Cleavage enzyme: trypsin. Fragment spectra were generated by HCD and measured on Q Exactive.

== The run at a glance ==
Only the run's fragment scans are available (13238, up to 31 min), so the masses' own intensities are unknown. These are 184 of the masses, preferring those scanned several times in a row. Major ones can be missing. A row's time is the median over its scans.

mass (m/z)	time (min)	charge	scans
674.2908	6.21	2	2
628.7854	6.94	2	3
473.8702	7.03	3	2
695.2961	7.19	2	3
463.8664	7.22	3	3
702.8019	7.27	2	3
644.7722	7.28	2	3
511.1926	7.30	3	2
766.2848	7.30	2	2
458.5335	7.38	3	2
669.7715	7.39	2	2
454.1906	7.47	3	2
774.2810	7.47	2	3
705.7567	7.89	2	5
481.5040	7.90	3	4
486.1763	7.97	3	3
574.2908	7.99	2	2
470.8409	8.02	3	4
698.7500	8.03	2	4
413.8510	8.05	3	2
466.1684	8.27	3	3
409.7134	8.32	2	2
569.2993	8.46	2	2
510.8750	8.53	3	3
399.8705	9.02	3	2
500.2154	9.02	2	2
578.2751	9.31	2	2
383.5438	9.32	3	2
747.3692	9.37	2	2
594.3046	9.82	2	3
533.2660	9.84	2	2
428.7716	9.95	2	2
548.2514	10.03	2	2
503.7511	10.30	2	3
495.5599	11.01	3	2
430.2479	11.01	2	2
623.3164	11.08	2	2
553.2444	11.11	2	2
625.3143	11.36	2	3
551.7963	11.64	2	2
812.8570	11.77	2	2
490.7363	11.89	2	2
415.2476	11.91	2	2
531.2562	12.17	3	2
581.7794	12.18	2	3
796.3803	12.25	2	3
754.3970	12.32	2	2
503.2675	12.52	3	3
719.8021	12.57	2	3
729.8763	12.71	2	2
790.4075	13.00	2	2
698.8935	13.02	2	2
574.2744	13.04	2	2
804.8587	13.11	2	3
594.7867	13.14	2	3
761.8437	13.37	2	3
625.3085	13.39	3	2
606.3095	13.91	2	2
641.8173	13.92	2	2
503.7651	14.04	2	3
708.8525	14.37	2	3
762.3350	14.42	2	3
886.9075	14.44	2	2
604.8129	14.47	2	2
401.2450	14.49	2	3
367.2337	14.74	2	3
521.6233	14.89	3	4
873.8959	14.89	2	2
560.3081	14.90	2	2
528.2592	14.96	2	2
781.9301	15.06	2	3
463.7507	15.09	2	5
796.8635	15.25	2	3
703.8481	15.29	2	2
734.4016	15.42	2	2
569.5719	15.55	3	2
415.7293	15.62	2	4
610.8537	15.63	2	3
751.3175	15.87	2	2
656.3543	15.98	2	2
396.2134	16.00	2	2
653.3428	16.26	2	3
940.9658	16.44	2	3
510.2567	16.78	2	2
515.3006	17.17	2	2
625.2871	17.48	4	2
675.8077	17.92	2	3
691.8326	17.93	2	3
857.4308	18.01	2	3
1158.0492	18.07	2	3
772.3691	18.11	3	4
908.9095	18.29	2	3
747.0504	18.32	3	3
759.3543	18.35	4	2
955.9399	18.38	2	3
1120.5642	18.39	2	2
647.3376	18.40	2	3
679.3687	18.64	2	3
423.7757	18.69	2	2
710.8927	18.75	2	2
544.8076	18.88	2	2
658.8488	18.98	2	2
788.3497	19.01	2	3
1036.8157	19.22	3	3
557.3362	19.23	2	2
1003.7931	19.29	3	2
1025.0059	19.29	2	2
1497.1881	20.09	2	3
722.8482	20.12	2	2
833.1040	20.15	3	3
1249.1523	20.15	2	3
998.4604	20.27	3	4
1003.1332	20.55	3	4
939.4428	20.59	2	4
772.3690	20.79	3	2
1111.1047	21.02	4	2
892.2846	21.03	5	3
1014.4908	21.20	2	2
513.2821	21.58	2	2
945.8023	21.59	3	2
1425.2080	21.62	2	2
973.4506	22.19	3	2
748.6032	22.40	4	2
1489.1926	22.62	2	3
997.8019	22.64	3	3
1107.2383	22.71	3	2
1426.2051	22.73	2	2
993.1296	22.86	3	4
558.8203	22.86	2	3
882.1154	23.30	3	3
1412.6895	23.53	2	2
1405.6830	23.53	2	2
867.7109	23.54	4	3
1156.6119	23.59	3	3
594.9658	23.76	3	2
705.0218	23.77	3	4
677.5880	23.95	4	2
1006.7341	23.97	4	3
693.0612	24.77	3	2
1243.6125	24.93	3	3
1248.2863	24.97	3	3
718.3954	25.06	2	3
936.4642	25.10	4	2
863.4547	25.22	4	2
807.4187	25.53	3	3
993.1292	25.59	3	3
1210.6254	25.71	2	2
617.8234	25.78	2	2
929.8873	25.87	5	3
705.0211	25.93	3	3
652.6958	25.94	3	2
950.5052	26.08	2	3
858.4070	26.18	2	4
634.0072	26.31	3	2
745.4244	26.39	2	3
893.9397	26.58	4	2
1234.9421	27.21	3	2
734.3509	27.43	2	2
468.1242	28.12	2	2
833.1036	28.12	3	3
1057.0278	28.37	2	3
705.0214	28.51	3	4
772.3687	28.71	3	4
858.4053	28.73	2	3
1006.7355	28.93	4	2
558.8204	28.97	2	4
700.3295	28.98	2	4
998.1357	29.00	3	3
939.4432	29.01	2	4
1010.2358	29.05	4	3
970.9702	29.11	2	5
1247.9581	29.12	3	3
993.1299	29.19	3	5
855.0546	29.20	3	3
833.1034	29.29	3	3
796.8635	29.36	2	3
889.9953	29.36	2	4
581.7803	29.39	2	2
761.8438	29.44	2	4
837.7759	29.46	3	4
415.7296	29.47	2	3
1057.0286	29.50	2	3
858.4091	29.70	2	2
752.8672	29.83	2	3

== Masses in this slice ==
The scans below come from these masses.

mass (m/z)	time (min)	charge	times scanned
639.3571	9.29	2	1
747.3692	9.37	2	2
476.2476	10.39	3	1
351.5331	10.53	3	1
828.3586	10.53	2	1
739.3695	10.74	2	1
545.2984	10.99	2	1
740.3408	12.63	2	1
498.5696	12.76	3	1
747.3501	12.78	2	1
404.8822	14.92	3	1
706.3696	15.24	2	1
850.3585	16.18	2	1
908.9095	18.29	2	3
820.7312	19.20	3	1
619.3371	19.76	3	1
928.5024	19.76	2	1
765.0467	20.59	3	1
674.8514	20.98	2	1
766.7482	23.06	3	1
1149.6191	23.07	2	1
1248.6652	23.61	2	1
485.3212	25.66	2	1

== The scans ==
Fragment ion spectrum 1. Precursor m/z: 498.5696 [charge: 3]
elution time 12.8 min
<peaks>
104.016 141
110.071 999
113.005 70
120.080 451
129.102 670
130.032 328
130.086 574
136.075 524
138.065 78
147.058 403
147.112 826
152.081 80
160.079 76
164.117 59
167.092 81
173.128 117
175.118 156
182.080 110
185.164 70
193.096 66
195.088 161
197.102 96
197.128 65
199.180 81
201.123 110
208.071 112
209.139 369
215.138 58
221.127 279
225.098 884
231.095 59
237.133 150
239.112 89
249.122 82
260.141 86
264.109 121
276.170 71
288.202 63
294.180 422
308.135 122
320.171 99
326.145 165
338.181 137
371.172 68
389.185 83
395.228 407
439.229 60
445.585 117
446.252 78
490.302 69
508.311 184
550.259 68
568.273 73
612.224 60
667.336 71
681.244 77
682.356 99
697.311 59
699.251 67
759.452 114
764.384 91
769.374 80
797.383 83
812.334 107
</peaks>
Match: ISHTEEDC(pam)LTFK
P(correct): 0.90
Other contenders: none
Peak assignments:
imm. H: 110.071
int. SH: 225.098
y1: 147.112
y1-H2O: 129.102
y1-NH3: 130.086
imm. F: 120.080
y2: 294.180
y3: 395.228
int. TF-CO: 221.127
y4: 508.311
int. SHT: 326.145
b3: 338.181
int. SHT-H2O: 308.135
a2: 173.128
b2: 201.123
b7: 812.334
b3-H2O: 320.171
y5: 682.356
int. SH-CO: 197.102
int. HT: 239.112
int. C(pam)LT: 389.185
y6: 797.383
int. TF: 249.122
b5: 568.273
y2-H2O: 276.170
y4-H2O: 490.302
b5-H2O: 550.259
int. C(pam)LT-H2O: 371.172
int. LT-H2O: 197.128
b4: 439.229
b6: 697.311
int. TE: 231.095
int. LT: 215.138

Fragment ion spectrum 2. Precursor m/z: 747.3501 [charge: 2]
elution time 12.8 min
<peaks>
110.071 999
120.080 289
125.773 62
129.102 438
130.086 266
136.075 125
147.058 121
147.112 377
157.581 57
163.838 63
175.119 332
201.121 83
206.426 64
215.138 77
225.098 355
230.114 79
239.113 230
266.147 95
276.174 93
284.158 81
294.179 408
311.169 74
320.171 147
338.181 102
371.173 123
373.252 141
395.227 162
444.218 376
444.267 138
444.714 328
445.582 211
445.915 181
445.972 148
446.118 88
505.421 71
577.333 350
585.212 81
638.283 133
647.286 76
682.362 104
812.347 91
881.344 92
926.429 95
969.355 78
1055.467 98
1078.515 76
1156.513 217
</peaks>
Same neutral mass as scan 1, at another charge and at about the same time. Shared peaks include scan 1's b2, b3, b7, y1, y2, y3 and y5.
Match: ISHTEEDC(pam)LTFK
P(correct): 0.75
Other contenders: none
Peak assignments:
imm. H: 110.071
y1-H2O: 129.102
y2: 294.179
y1: 147.112
int. SH: 225.098
imm. F: 120.080
y1-NH3: 130.086
int. HT: 239.113
y9: 1156.513
y3: 395.227
b3-H2O: 320.171
y10-H2O(2+): 638.283
y5: 682.362
b3: 338.181
y8: 1055.467
y7: 926.429
b7: 812.347
b2: 201.121
int. LT: 215.138
y10(2+): 647.286

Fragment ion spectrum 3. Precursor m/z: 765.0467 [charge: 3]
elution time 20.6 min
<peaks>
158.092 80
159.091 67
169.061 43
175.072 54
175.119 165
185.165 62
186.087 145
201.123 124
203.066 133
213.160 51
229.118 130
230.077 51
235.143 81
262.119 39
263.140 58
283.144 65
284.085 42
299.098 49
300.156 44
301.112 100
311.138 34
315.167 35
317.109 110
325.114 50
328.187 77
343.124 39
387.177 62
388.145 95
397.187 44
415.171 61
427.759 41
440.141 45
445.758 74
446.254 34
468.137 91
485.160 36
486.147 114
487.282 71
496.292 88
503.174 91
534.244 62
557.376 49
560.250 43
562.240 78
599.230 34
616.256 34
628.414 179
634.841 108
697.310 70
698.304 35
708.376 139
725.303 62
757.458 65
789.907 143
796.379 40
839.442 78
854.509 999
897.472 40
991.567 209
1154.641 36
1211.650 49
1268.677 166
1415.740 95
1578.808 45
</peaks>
Match: SDNADIVYFGGYHPEAGLLVR
P(correct): 0.99
Other contenders: none
Peak assignments:
y8: 854.509
y9: 991.567
y6: 628.414
y12: 1268.677
y1: 175.119
int. NA: 186.087
y14(2+): 789.907
y13(2+): 708.376
b2: 203.066
int. DI: 229.118
int. DI-CO: 201.123
b5-NH3: 486.147
b3: 317.109
y12(2+): 634.841
int. DNA: 301.112
b4: 388.145
y13: 1415.740
b5: 503.174
y9(2+): 496.292
int. VY-CO: 235.143
y1-NH3: 158.092
y15(2+): 839.442
int. DIV: 328.187
y9-H2O(2+): 487.282
b7-H2O: 697.310
y7: 757.458
int. YF-CO: 283.144
int. IV-CO: 185.165
int. GGYH: 415.171
int. VY: 263.140
a2: 175.072
int. IV: 213.160
int. DN: 230.077
b3-H2O: 299.098
y11: 1211.650
y5: 557.376
y14: 1578.808
int. ADI: 300.156
y8(2+): 427.759
int. FGG: 262.119
b5-H2O: 485.160
y10: 1154.641
b7-NH3: 698.304
b6: 616.256
int. YF: 311.138
b6-NH3: 599.230

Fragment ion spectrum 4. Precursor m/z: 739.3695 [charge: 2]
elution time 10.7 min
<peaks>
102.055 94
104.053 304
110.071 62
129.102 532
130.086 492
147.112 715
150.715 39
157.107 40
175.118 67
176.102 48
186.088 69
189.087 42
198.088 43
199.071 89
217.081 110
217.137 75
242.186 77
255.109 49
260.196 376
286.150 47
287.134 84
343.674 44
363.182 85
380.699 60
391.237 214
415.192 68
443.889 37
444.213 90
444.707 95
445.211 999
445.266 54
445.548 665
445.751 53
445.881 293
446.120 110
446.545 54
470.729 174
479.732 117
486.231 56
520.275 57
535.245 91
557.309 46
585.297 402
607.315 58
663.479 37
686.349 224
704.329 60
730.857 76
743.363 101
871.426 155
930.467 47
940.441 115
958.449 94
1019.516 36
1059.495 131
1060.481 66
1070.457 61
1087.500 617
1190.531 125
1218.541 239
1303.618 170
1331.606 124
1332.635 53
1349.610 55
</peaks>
Match: REEAVTGQSEMLK
P(correct): 0.99
Other contenders: none
Peak assignments:
y1: 147.112
b10: 1087.500
y1-H2O: 129.102
y1-NH3: 130.086
b5: 585.297
y2: 260.196
imm. M: 104.053
b11: 1218.541
b6: 686.349
y3: 391.237
b9-H2O(2+): 470.729
y12-H2O: 1303.618
b8: 871.426
b9(2+): 479.732
b9-H2O: 940.441
int. SE: 217.081
b7: 743.363
imm. E: 102.055
b9: 958.449
b10-H2O(2+): 535.245
int. SE-H2O: 199.071
b7-H2O(2+): 363.182
int. TGQ: 287.134
y2-H2O: 242.186
precursor-NH3(2+): 730.857
int. GQ: 186.088
b3: 415.192
y5: 607.315
y4: 520.275
b4: 486.231
a9: 930.467
b2: 286.150
b6(2+): 343.674
int. SE-CO: 189.087

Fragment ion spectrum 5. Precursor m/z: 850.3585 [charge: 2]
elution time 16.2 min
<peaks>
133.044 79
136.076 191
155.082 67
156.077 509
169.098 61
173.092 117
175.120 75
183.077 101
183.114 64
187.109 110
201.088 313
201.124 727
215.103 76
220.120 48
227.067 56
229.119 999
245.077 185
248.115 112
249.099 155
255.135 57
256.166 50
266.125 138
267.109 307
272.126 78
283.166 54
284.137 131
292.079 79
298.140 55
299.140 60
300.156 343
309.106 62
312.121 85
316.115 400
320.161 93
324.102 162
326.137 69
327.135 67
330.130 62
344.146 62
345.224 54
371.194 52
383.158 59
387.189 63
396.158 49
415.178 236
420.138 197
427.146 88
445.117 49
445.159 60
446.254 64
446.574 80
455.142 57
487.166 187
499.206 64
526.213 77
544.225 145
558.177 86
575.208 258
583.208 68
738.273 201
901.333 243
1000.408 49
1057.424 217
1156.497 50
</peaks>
Match: VEAEDVGVYYC(cam)MQH
P(correct): 0.99
Other contenders: none
Peak assignments:
b2: 229.119
a2: 201.124
y1: 156.077
int. AED: 316.115
b3: 300.156
int. EA: 201.088
y2-NH3: 267.109
y4: 575.208
y6: 901.333
y3: 415.178
y8: 1057.424
y5: 738.273
int. C(cam)MQ: 420.138
imm. Y: 136.076
int. YYC(cam): 487.166
int. ED: 245.077
int. YC(cam): 324.102
b5: 544.225
y2-H2O: 266.125
y2: 284.137
int. EA-CO: 173.092
int. DV-CO: 187.109
int. EA-H2O: 183.077
int. GVY: 320.161
y4-NH3: 558.177
int. EAE-H2O: 312.121
int. C(cam)M: 292.079
imm. C(cam): 133.044
int. DVG: 272.126
b5-H2O: 526.213
int. DV: 215.103
int. EDV-H2O: 326.137
int. YY: 327.135
int. EAE: 330.130
int. EDV: 344.146
int. EAED: 445.159
int. YY-CO: 299.140
int. YC(cam)M: 455.142
int. ED-H2O: 227.067
int. DVGV: 371.194
y9: 1156.497
int. VGV: 256.166
y7: 1000.408

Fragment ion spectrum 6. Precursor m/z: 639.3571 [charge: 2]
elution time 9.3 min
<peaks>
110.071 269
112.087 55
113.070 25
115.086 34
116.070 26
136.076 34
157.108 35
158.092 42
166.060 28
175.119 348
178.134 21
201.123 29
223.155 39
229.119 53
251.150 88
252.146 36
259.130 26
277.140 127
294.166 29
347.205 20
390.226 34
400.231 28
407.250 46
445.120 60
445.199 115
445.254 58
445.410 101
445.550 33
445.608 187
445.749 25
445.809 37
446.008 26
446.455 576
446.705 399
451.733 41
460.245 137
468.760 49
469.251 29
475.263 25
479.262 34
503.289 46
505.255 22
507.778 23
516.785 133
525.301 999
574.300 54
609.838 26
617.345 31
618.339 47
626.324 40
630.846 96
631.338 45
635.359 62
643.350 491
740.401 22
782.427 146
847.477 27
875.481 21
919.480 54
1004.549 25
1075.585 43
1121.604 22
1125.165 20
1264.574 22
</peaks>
Match: IDIHRPAQTAR
P(correct): 0.99
Other contenders: none
Peak assignments:
y9(2+): 525.301
y6: 643.350
y1: 175.119
imm. H: 110.071
y7-NH3: 782.427
y8-NH3(2+): 460.245
b9(2+): 516.785
precursor-NH3(2+): 630.846
int. IH: 251.150
b5: 635.359
imm. R-NH3: 112.087
y10-NH3(2+): 574.300
y8-NH3: 919.480
b2: 229.119
y8(2+): 468.760
b5-NH3: 618.339
int. IHR: 407.250
y1-NH3: 158.092
y6-NH3: 626.324
int. IH-CO: 223.155
y1-H2O: 157.108
b4: 479.262
b5-H2O: 617.345
a2: 201.123
int. HR: 294.166
y7(2+): 400.231
y4: 475.263
b9-H2O(2+): 507.778
y3: 347.205

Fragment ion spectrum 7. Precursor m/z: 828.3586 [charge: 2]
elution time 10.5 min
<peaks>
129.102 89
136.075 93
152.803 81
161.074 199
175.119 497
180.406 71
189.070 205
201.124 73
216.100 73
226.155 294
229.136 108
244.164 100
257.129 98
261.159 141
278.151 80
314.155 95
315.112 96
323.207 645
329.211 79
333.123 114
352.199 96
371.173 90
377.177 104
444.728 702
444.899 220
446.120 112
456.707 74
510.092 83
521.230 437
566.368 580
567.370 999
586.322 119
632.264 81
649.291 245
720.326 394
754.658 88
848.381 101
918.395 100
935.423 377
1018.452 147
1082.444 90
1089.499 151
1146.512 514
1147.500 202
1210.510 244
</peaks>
Match: GMGSLGAM(ox)SQAQGSSDR
P(correct): 0.99
Other contenders: none
Peak assignments:
y12-CH4SO: 1146.512
y1: 175.119
y5: 521.230
y7: 720.326
y9: 935.423
y6: 649.291
y12: 1210.510
b2: 189.070
a2: 161.074
y10-CH4SO: 1018.452
b4: 333.123
y3: 377.177
y8: 848.381
b4-H2O: 315.112
y10: 1082.444
y6-NH3: 632.264

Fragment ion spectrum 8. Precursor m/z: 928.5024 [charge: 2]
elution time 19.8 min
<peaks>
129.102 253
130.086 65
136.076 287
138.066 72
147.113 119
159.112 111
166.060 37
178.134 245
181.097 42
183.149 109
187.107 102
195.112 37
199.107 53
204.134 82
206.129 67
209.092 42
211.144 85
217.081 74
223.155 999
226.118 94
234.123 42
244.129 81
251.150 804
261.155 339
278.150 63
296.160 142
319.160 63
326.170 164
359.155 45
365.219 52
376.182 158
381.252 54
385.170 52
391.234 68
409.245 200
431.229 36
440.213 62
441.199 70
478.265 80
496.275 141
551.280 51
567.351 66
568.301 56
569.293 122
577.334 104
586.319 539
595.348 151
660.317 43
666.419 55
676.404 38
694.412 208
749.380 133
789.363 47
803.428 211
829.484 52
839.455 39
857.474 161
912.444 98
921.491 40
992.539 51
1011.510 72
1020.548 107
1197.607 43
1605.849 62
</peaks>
Match: HLPPTLSVVYYPLDNK
P(correct): 0.99
Other contenders: none
Peak assignments:
a2: 223.155
b2: 251.150
y5: 586.319
y2: 261.155
imm. Y: 136.076
y1-H2O: 129.102
y14(2+): 803.428
int. LPPT: 409.245
int. PLD: 326.170
y3: 376.182
int. PPTLSV: 595.348
int. PPT: 296.160
int. PPTLS: 496.275
y6: 749.380
y5-NH3: 569.293
y1: 147.113
int. SV-CO: 159.112
int. LP-CO: 183.149
int. SV: 187.107
y7: 912.444
int. LP: 211.144
y2-NH3: 244.129
y8: 1011.510
y1-NH3: 130.086
int. PPT-H2O: 278.150
int. PLDN: 440.213
y14: 1605.849
int. PT: 199.107
y3-NH3: 359.155
y10: 1197.607
int. PT-H2O: 181.097
int. PP: 195.112

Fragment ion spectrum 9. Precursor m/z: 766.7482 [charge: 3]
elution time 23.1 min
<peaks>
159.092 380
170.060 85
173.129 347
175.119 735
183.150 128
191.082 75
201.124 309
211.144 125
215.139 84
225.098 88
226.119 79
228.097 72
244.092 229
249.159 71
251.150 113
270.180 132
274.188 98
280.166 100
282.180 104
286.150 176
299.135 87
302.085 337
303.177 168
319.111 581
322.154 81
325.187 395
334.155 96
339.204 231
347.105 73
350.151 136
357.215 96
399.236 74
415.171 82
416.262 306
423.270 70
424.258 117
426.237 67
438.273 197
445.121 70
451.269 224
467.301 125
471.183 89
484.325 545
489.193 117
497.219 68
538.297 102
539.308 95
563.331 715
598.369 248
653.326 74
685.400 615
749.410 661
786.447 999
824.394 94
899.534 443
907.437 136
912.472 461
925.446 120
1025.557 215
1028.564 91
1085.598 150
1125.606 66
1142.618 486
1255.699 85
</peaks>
Match: GVLSVVTGSAGDIGGELTSNPIVR
P(correct): 0.99
Other contenders: none
Peak assignments:
y7: 786.447
y1: 175.119
y6: 685.400
y4: 484.325
y11: 1142.618
y8: 899.534
int. NPI: 325.187
y5: 598.369
b4-H2O: 339.204
int. AGD: 244.092
b5-H2O: 438.273
y10: 1085.598
b3: 270.180
y4-NH3: 467.301
int. NPIV: 424.258
y2: 274.188
b4: 357.215
int. SNP: 299.135
y12: 1255.699

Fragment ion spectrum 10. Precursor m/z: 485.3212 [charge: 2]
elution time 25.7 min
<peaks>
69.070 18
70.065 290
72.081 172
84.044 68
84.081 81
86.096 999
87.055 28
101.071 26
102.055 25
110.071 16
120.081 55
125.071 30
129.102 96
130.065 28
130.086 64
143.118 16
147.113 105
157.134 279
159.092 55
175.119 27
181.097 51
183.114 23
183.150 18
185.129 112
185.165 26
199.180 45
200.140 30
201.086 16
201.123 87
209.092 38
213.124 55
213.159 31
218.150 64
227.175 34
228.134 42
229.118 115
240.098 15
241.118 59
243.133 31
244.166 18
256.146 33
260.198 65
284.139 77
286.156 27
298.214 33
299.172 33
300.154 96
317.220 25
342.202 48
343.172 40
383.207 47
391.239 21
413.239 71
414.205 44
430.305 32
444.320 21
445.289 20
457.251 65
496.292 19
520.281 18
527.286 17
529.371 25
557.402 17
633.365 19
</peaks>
Match: LAEVLALLK
P(correct): 0.99
Other contenders: none
Peak assignments:
imm. L/I: 86.096
a2: 157.134
imm. V: 72.081
int. EV: 229.118
b2: 185.129
y1: 147.113
int. AEV: 300.154
y1-H2O: 129.102
int. EV-CO: 201.123
imm. K-NH3: 84.081
b4: 413.239
imm. E-H2O: 84.044
y2: 260.198
y1-NH3: 130.086
int. EVL: 342.202
int. LL-CO: 199.180
int. LL: 227.175
int. LAL: 298.214
int. VL: 213.159
int. VL-CO: 185.165
imm. E: 102.055
y4: 444.320
y5: 557.402
int. AE: 201.086

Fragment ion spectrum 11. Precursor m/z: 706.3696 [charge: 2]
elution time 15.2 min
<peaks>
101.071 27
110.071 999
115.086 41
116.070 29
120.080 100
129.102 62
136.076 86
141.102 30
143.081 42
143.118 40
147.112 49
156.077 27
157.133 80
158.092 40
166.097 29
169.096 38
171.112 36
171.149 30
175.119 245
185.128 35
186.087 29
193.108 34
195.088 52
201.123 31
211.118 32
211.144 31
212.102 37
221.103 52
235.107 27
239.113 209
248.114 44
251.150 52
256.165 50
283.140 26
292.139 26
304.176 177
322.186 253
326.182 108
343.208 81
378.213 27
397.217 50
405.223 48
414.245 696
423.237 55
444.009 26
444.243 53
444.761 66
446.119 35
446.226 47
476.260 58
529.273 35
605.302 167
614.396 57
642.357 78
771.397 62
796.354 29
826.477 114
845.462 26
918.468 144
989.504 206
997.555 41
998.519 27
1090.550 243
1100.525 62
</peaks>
Match: ALHTAFELDAPAR
P(correct): 0.99
Other contenders: none
Peak assignments:
imm. H: 110.071
y4: 414.245
b3: 322.186
y1: 175.119
y10: 1090.550
int. HT: 239.113
y9: 989.504
b3-H2O: 304.176
y11-H2O(2+): 605.302
y8: 918.468
y3-NH3: 326.182
imm. F: 120.080
y3: 343.208
a2: 157.133
y6: 642.357
y7: 771.397
b5-H2O: 476.260
b4: 423.237
int. LH: 251.150
int. HT-H2O: 221.103
y4-NH3: 397.217
b4-H2O: 405.223
y1-NH3: 158.092
int. AP: 169.096
y5: 529.273
b2: 185.128
int. HT-CO: 211.118
int. AP-CO: 141.102

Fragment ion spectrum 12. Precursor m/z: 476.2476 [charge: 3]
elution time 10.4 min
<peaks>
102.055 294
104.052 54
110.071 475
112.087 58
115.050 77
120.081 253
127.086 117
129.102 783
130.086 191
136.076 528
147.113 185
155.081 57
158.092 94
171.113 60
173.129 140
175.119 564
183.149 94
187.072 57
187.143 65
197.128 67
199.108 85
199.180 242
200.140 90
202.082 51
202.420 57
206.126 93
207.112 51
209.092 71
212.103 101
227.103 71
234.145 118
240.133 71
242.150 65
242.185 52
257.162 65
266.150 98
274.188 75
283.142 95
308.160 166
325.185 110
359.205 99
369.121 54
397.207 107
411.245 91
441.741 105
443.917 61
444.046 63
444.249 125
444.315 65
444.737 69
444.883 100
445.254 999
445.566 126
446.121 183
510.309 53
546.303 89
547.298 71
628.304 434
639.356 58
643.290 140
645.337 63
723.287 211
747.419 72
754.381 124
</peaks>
Match: GGETSLKDEVHVR
P(correct): 0.99
Other contenders: none
Peak assignments:
y1: 175.119
imm. H: 110.071
imm. E: 102.055
y6: 754.381
y7(2+): 441.741
y1-NH3: 158.092
y3(2+): 206.126
y3: 411.245
b2: 115.050
y2: 274.188
y2-NH3: 257.162
imm. R-NH3: 112.087
y5: 639.356
y4: 510.309

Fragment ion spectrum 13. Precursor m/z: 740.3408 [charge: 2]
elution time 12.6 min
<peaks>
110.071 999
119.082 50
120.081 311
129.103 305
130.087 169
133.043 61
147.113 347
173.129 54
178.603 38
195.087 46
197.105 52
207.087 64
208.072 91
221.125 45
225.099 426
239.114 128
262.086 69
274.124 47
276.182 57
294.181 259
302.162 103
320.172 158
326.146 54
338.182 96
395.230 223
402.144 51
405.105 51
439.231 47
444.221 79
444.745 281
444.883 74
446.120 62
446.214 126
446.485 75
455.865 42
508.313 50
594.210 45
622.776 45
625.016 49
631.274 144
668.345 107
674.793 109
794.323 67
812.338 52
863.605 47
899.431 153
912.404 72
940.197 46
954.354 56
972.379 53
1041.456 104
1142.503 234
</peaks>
Against scan 1, this peptide measures about 14.02 Da lighter. Shared peaks include scan 1's b3, b4, b7, y1, y2, y3 and y4. Shifted by that mass: that scan's y5 to 668.345.
Match: ISHTEEDC(cam)LTFK
P(correct): 0.99
Other contenders: none
Peak assignments:
imm. H: 110.071
int. SH: 225.099
y1: 147.113
imm. F: 120.081
y1-H2O: 129.103
y2: 294.181
y9: 1142.503
y3: 395.230
y1-NH3: 130.087
b3-H2O: 320.172
y10-H2O(2+): 631.274
int. HT: 239.114
y11-H2O(2+): 674.793
y5: 668.345
y8: 1041.456
b3: 338.182
int. SH-H2O: 207.087
imm. C(cam): 133.043
b8-H2O: 954.354
int. SHT: 326.146
a2: 173.129
b8: 972.379
b7: 812.338
int. SH-CO: 197.105
int. EDC(cam): 405.105
y4: 508.313
int. C(cam)L: 274.124
b4: 439.231

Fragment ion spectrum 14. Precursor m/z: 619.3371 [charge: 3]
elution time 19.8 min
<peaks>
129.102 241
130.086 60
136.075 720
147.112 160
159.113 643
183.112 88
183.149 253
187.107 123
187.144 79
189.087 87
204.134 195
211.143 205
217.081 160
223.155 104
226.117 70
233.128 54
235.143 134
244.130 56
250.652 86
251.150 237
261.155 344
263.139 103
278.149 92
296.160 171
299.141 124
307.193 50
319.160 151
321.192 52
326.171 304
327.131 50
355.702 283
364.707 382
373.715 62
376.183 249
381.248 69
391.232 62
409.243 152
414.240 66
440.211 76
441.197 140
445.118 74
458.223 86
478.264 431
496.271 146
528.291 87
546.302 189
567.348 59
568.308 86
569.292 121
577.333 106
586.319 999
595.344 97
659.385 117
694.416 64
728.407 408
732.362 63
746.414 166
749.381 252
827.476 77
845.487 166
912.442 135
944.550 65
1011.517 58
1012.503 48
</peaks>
Same neutral mass as scan 8, in a different charge state and at about the same time. Shared peaks include scan 8's b2, y1, y2, y3, y5, y6, y7 and y8.
Match: HLPPTLSVVYYPLDNK
P(correct): 0.99
Other contenders: none
Peak assignments:
y5: 586.319
imm. Y: 136.075
int. SV-CO: 159.113
b7-H2O: 728.407
b7-H2O(2+): 364.707
y2: 261.155
int. PLD: 326.171
int. LP-CO: 183.149
y6: 749.381
y3: 376.183
y1-H2O: 129.102
b2: 251.150
int. LP: 211.143
b5: 546.302
int. PPT: 296.160
b7: 746.414
b8: 845.487
y1: 147.112
int. LPPT: 409.243
y7: 912.442
int. VY-CO: 235.143
int. YY-CO: 299.141
int. SV: 187.107
y5-NH3: 569.292
b6: 659.385
a2: 223.155
int. VY: 263.139
int. PPTLSV: 595.344
int. PPT-H2O: 278.149
b5-H2O: 528.291
y5-H2O: 568.308
b8-H2O: 827.476
int. PLDN: 440.211
b8-H2O(2+): 414.240
b9: 944.550
y6-NH3: 732.362
b7(2+): 373.715
y1-NH3: 130.086
y8: 1011.517
y2-NH3: 244.130
b6-H2O(2+): 321.192
int. YY: 327.131

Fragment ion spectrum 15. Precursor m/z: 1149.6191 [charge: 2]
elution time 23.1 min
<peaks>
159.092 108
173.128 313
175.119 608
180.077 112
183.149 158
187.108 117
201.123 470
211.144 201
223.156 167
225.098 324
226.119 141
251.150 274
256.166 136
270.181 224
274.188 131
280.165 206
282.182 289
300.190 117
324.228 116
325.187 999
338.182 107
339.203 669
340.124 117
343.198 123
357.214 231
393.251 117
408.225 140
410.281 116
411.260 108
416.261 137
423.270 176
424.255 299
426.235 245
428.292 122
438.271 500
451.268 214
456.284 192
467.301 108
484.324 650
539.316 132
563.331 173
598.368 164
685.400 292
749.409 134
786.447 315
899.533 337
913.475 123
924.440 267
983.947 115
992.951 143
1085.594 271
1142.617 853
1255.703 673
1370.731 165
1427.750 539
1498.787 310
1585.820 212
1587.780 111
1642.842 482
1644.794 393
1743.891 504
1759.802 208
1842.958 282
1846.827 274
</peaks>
Same neutral mass as scan 9, at another charge and at about the same time. Shared peaks include that scan's y4, y5, y6, y7, y8, y10, y11 and y12.
Match: GVLSVVTGSAGDIGGELTSNPIVR
P(correct): 0.99
Other contenders: none
Peak assignments:
int. NPI: 325.187
y11: 1142.617
y12: 1255.703
b4-H2O: 339.203
y4: 484.324
y1: 175.119
y14: 1427.750
y18: 1743.891
b5-H2O: 438.271
y17: 1642.842
int. LS: 201.123
y8: 899.533
y7: 786.447
int. LS-CO: 173.128
y15: 1498.787
int. NPIV: 424.255
y6: 685.400
int. VLS-H2O: 282.182
y19: 1842.958
y10: 1085.594
b4: 357.214
b3: 270.181
y16: 1585.820
int. PI: 211.144
b5: 456.284
y13: 1370.731
y5: 598.368
int. PI-CO: 183.149
y2: 274.188
y19-NH3(2+): 913.475
int. SV: 187.108
int. VLS: 300.190
y4-NH3: 467.301

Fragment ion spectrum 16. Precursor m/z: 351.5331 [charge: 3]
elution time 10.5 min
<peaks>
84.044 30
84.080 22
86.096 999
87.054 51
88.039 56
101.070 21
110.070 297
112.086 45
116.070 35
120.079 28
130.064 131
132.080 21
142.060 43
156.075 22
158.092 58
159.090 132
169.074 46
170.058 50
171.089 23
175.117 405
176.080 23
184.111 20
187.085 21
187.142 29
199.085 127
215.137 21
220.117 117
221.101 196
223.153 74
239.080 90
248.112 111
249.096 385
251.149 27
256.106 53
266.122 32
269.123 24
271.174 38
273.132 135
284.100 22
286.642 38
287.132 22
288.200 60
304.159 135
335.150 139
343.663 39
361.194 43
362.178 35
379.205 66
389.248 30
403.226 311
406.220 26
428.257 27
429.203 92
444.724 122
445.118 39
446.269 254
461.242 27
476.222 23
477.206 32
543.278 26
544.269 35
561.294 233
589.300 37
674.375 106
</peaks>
Match: LQHIN(deam)GTIR
P(correct): 0.99
Other contenders: none
Peak assignments:
imm. L/I: 86.096
y1: 175.117
imm. H: 110.070
y4: 446.269
y5: 561.294
b5(2+): 304.159
y6: 674.375
int. HI-CO: 223.153
b3: 379.205
y2: 288.200
y1-NH3: 158.092
imm. R-NH3: 112.086
b3-H2O: 361.194
y2-NH3: 271.174
b5-H2O: 589.300
b3-NH3: 362.178
y5-NH3: 544.269
int. QH: 266.122
imm. Q-NH3: 84.044
y3: 389.248
int. TI-CO: 187.142
int. HI: 251.149
y4-H2O: 428.257
y8-H2O(2+): 461.242
y5-H2O: 543.278
y7(2+): 406.220
imm. Q: 101.070
int. TI: 215.137

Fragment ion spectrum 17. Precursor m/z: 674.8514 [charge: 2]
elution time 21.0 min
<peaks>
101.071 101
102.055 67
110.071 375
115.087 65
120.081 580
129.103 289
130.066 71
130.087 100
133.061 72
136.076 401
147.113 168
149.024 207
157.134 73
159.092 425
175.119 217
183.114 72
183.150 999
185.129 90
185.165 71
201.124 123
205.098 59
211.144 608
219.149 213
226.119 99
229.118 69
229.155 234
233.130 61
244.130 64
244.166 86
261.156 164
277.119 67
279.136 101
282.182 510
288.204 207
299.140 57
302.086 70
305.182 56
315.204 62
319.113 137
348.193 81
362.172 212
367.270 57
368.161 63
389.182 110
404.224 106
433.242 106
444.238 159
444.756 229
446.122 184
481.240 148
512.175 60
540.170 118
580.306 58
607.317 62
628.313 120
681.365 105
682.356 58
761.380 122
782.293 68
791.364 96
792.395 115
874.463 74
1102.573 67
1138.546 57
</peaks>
Match: PLALYYFGYNK
P(correct): 0.99
Other contenders: none
Peak assignments:
a2: 183.150
b2: 211.144
imm. F: 120.081
b3: 282.182
imm. Y: 136.076
y1-H2O: 129.103
y1: 147.113
y2: 261.156
y4: 481.240
y5: 628.313
y1-NH3: 130.087
y6: 791.364
int. ALY: 348.193
y2-NH3: 244.130
int. YFG: 368.161
y9: 1138.546

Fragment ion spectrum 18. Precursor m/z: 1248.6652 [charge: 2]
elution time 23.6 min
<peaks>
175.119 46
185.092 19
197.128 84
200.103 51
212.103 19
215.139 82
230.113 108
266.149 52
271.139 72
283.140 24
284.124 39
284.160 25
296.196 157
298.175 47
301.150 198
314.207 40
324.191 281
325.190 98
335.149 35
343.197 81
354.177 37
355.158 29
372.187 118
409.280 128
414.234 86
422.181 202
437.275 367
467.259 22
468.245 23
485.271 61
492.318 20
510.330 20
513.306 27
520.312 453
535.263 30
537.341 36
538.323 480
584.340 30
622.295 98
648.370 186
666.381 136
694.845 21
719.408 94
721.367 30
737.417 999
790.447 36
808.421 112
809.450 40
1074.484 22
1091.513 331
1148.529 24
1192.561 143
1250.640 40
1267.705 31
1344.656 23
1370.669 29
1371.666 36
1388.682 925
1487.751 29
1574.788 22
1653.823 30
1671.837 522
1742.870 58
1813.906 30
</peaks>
Match: not identified

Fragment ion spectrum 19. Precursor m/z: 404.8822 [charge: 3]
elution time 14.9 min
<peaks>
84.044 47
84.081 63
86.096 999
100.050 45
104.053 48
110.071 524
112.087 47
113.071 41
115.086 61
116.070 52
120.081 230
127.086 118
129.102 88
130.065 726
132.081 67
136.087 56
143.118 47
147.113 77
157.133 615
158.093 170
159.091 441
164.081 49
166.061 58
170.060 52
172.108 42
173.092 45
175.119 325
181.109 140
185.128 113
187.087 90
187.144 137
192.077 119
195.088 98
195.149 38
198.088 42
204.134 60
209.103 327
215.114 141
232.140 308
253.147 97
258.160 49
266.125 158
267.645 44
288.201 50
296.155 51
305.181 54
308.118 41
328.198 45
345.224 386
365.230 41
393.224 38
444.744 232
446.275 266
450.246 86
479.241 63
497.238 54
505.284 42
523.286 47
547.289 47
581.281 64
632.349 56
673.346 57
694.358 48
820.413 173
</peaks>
Match: AIAHGMWTLGR
P(correct): 0.99
Other contenders: none
Peak assignments:
imm. L/I: 86.096
a2: 157.133
imm. H: 110.071
imm. W: 159.091
y3: 345.224
int. AH: 209.103
y1: 175.119
y2: 232.140
y4: 446.275
y7: 820.413
y1-NH3: 158.093
int. AHG: 266.125
y2-NH3: 215.114
int. AH-CO: 181.109
b2: 185.128
int. HG: 195.088
b5: 450.246
b6: 581.281
y8(2+): 479.241
y5: 632.349
imm. M: 104.053
imm. R-NH3: 112.087
y3-NH3: 328.198
a4: 365.230
b4: 393.224

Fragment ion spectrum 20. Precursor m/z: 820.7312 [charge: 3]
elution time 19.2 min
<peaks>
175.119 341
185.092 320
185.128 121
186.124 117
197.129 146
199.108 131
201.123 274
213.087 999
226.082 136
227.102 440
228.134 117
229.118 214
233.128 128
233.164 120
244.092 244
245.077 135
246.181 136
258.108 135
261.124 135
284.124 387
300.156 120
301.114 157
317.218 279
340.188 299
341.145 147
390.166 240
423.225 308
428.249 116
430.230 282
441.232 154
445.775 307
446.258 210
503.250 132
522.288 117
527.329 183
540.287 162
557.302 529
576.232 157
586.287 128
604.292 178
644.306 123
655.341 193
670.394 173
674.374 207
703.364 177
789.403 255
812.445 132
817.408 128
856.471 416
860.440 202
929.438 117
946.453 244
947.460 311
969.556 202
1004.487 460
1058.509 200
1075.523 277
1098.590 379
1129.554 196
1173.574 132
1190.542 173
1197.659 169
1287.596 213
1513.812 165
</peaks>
Match: YPEITVNELNPDAGSADEVEAVK
P(correct): 0.99
Other contenders: none
Peak assignments:
y10: 1004.487
int. PDA: 284.124
y9: 947.460
int. PEI: 340.188
y3: 317.218
y11: 1075.523
y7: 789.403
b8: 946.453
int. DAG: 244.092
b3: 390.166
y13: 1287.596
y4: 446.258
y6: 674.374
y8: 860.440
y11-NH3: 1058.509
b5: 604.292
b6: 703.364
y12: 1190.542
int. PEIT: 441.232
int. PDAG: 341.145
y2: 246.181
b2: 261.124
b10: 1173.574
b4: 503.250
b5-H2O: 586.287
a2: 233.128
b7: 817.408
y13(2+): 644.306
int. VEA: 300.156
b8-NH3: 929.438
y4-H2O: 428.249

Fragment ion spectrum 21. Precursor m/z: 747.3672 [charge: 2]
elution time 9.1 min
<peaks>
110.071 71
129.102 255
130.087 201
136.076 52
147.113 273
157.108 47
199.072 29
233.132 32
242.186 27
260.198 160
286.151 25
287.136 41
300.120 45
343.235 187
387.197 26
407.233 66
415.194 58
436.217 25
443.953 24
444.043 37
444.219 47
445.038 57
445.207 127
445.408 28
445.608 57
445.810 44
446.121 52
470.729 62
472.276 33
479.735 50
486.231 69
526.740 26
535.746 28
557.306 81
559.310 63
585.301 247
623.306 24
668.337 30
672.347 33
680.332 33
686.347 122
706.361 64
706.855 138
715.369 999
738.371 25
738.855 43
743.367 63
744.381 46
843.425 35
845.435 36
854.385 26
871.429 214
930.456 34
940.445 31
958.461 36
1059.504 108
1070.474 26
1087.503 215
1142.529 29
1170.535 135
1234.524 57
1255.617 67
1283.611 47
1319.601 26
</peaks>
Relative to scan 4, this peptide measures about 16.00 Da heavier. Recurring here: scan 4's b6, b7, b8, b9, b9(2+), b10, y1 and y2. Moved by the same mass: that scan's y3 to 407.233, y5 to 623.306.
Match: REEAVTGQSEM(ox)LK
P(correct): 0.99
Other contenders: none
Peak assignments:
precursor-CH4SO(2+): 715.369
y1: 147.113
y1-H2O: 129.102
b5: 585.301
b10: 1087.503
b8: 871.429
y1-NH3: 130.087
y3-CH4SO: 343.235
y2: 260.198
b11-CH4SO: 1170.535
b6: 686.347
a10: 1059.504
a5: 557.306
b4: 486.231
y3: 407.233
b7: 743.367
y5-CH4SO: 559.310
b9-H2O(2+): 470.729
b3: 415.194
b9(2+): 479.735
precursor-NH3(2+): 738.855
int. TGQ: 287.136
b9: 958.461
y8-CH4SO: 845.435
y4-CH4SO: 472.276
b9-H2O: 940.445
b6-H2O: 668.337
b10-NH3(2+): 535.746
y2-H2O: 242.186
a3: 387.197
b10-NH3: 1070.474
b8(2+): 436.217
b2: 286.151
y5: 623.306

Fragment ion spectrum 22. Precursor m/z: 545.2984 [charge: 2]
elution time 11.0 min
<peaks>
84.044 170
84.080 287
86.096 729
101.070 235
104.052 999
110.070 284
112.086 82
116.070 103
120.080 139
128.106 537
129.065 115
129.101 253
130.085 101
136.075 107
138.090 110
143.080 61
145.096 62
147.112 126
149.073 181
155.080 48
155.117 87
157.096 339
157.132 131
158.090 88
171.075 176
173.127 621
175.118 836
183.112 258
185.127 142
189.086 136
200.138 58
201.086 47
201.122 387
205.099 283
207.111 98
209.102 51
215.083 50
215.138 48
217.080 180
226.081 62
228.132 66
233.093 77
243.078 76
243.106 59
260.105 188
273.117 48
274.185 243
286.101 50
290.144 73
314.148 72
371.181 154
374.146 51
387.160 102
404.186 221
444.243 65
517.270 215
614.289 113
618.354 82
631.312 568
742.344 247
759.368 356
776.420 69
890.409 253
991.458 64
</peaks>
Match: IAESAGTTLAR
P(correct): 0.90
Other contenders: none
Peak assignments:
y1: 175.118
imm. L/I: 86.096
imm. E-H2O: 84.044
b2: 185.127
a2: 157.132
y1-NH3: 158.090
y6: 618.354
imm. R-NH3: 112.086
y8: 776.420
Likely co-fragmented peptide: VTMQNLNDR [z=2] - b2 201.122, y2 290.144, y3 404.186, y4 517.270, y5 631.312, y7 890.409, y8 991.458

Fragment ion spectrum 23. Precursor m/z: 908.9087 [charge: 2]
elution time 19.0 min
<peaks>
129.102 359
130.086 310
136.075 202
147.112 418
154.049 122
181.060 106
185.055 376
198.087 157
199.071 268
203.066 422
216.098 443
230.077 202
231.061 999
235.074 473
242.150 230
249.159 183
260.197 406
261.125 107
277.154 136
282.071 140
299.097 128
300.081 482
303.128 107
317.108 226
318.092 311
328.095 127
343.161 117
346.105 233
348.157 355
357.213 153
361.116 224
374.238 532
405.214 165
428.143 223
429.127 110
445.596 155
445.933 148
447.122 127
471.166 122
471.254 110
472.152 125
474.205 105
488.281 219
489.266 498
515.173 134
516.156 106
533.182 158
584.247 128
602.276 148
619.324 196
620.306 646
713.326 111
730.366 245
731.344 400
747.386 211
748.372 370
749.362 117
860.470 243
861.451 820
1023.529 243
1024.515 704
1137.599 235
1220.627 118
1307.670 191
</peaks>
Match: DDSESM(ox)LYLQMNNLK
P(correct): 0.99
Other contenders: none
Peak assignments:
b2: 231.061
y3: 374.238
b3-H2O: 300.081
a2: 203.066
y1: 147.112
y2: 260.197
y1-H2O: 129.102
int. SM(ox)L: 348.157
b3: 318.092
y1-NH3: 130.086
y7: 860.470
y8: 1023.529
y4: 488.281
y6: 747.386
imm. Y: 136.075
y5: 619.324
int. YLQ: 405.214
y3-NH3: 357.213
b4-H2O: 429.127
y4-NH3: 471.254
b5-H2O: 516.156

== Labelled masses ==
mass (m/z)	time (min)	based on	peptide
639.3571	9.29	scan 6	IDIHRPAQTAR
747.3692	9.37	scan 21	REEAVTGQSEM(ox)LK
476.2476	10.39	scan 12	GGETSLKDEVHVR
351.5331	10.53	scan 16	LQHIN(deam)GTIR
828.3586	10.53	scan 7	GMGSLGAM(ox)SQAQGSSDR
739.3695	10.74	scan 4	REEAVTGQSEMLK
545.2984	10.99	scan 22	IAESAGTTLAR
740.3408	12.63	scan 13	ISHTEEDC(cam)LTFK
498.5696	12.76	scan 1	ISHTEEDC(pam)LTFK
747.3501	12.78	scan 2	ISHTEEDC(pam)LTFK (uncertain)
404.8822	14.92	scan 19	AIAHGMWTLGR
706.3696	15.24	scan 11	ALHTAFELDAPAR
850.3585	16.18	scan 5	VEAEDVGVYYC(cam)MQH
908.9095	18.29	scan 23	DDSESM(ox)LYLQMNNLK
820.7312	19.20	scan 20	YPEITVNELNPDAGSADEVEAVK
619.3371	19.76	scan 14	HLPPTLSVVYYPLDNK
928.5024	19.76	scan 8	HLPPTLSVVYYPLDNK
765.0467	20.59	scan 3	SDNADIVYFGGYHPEAGLLVR
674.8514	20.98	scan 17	PLALYYFGYNK
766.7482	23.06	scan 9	GVLSVVTGSAGDIGGELTSNPIVR
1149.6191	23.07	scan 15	GVLSVVTGSAGDIGGELTSNPIVR
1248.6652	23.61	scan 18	no label
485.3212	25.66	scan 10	LAEVLALLK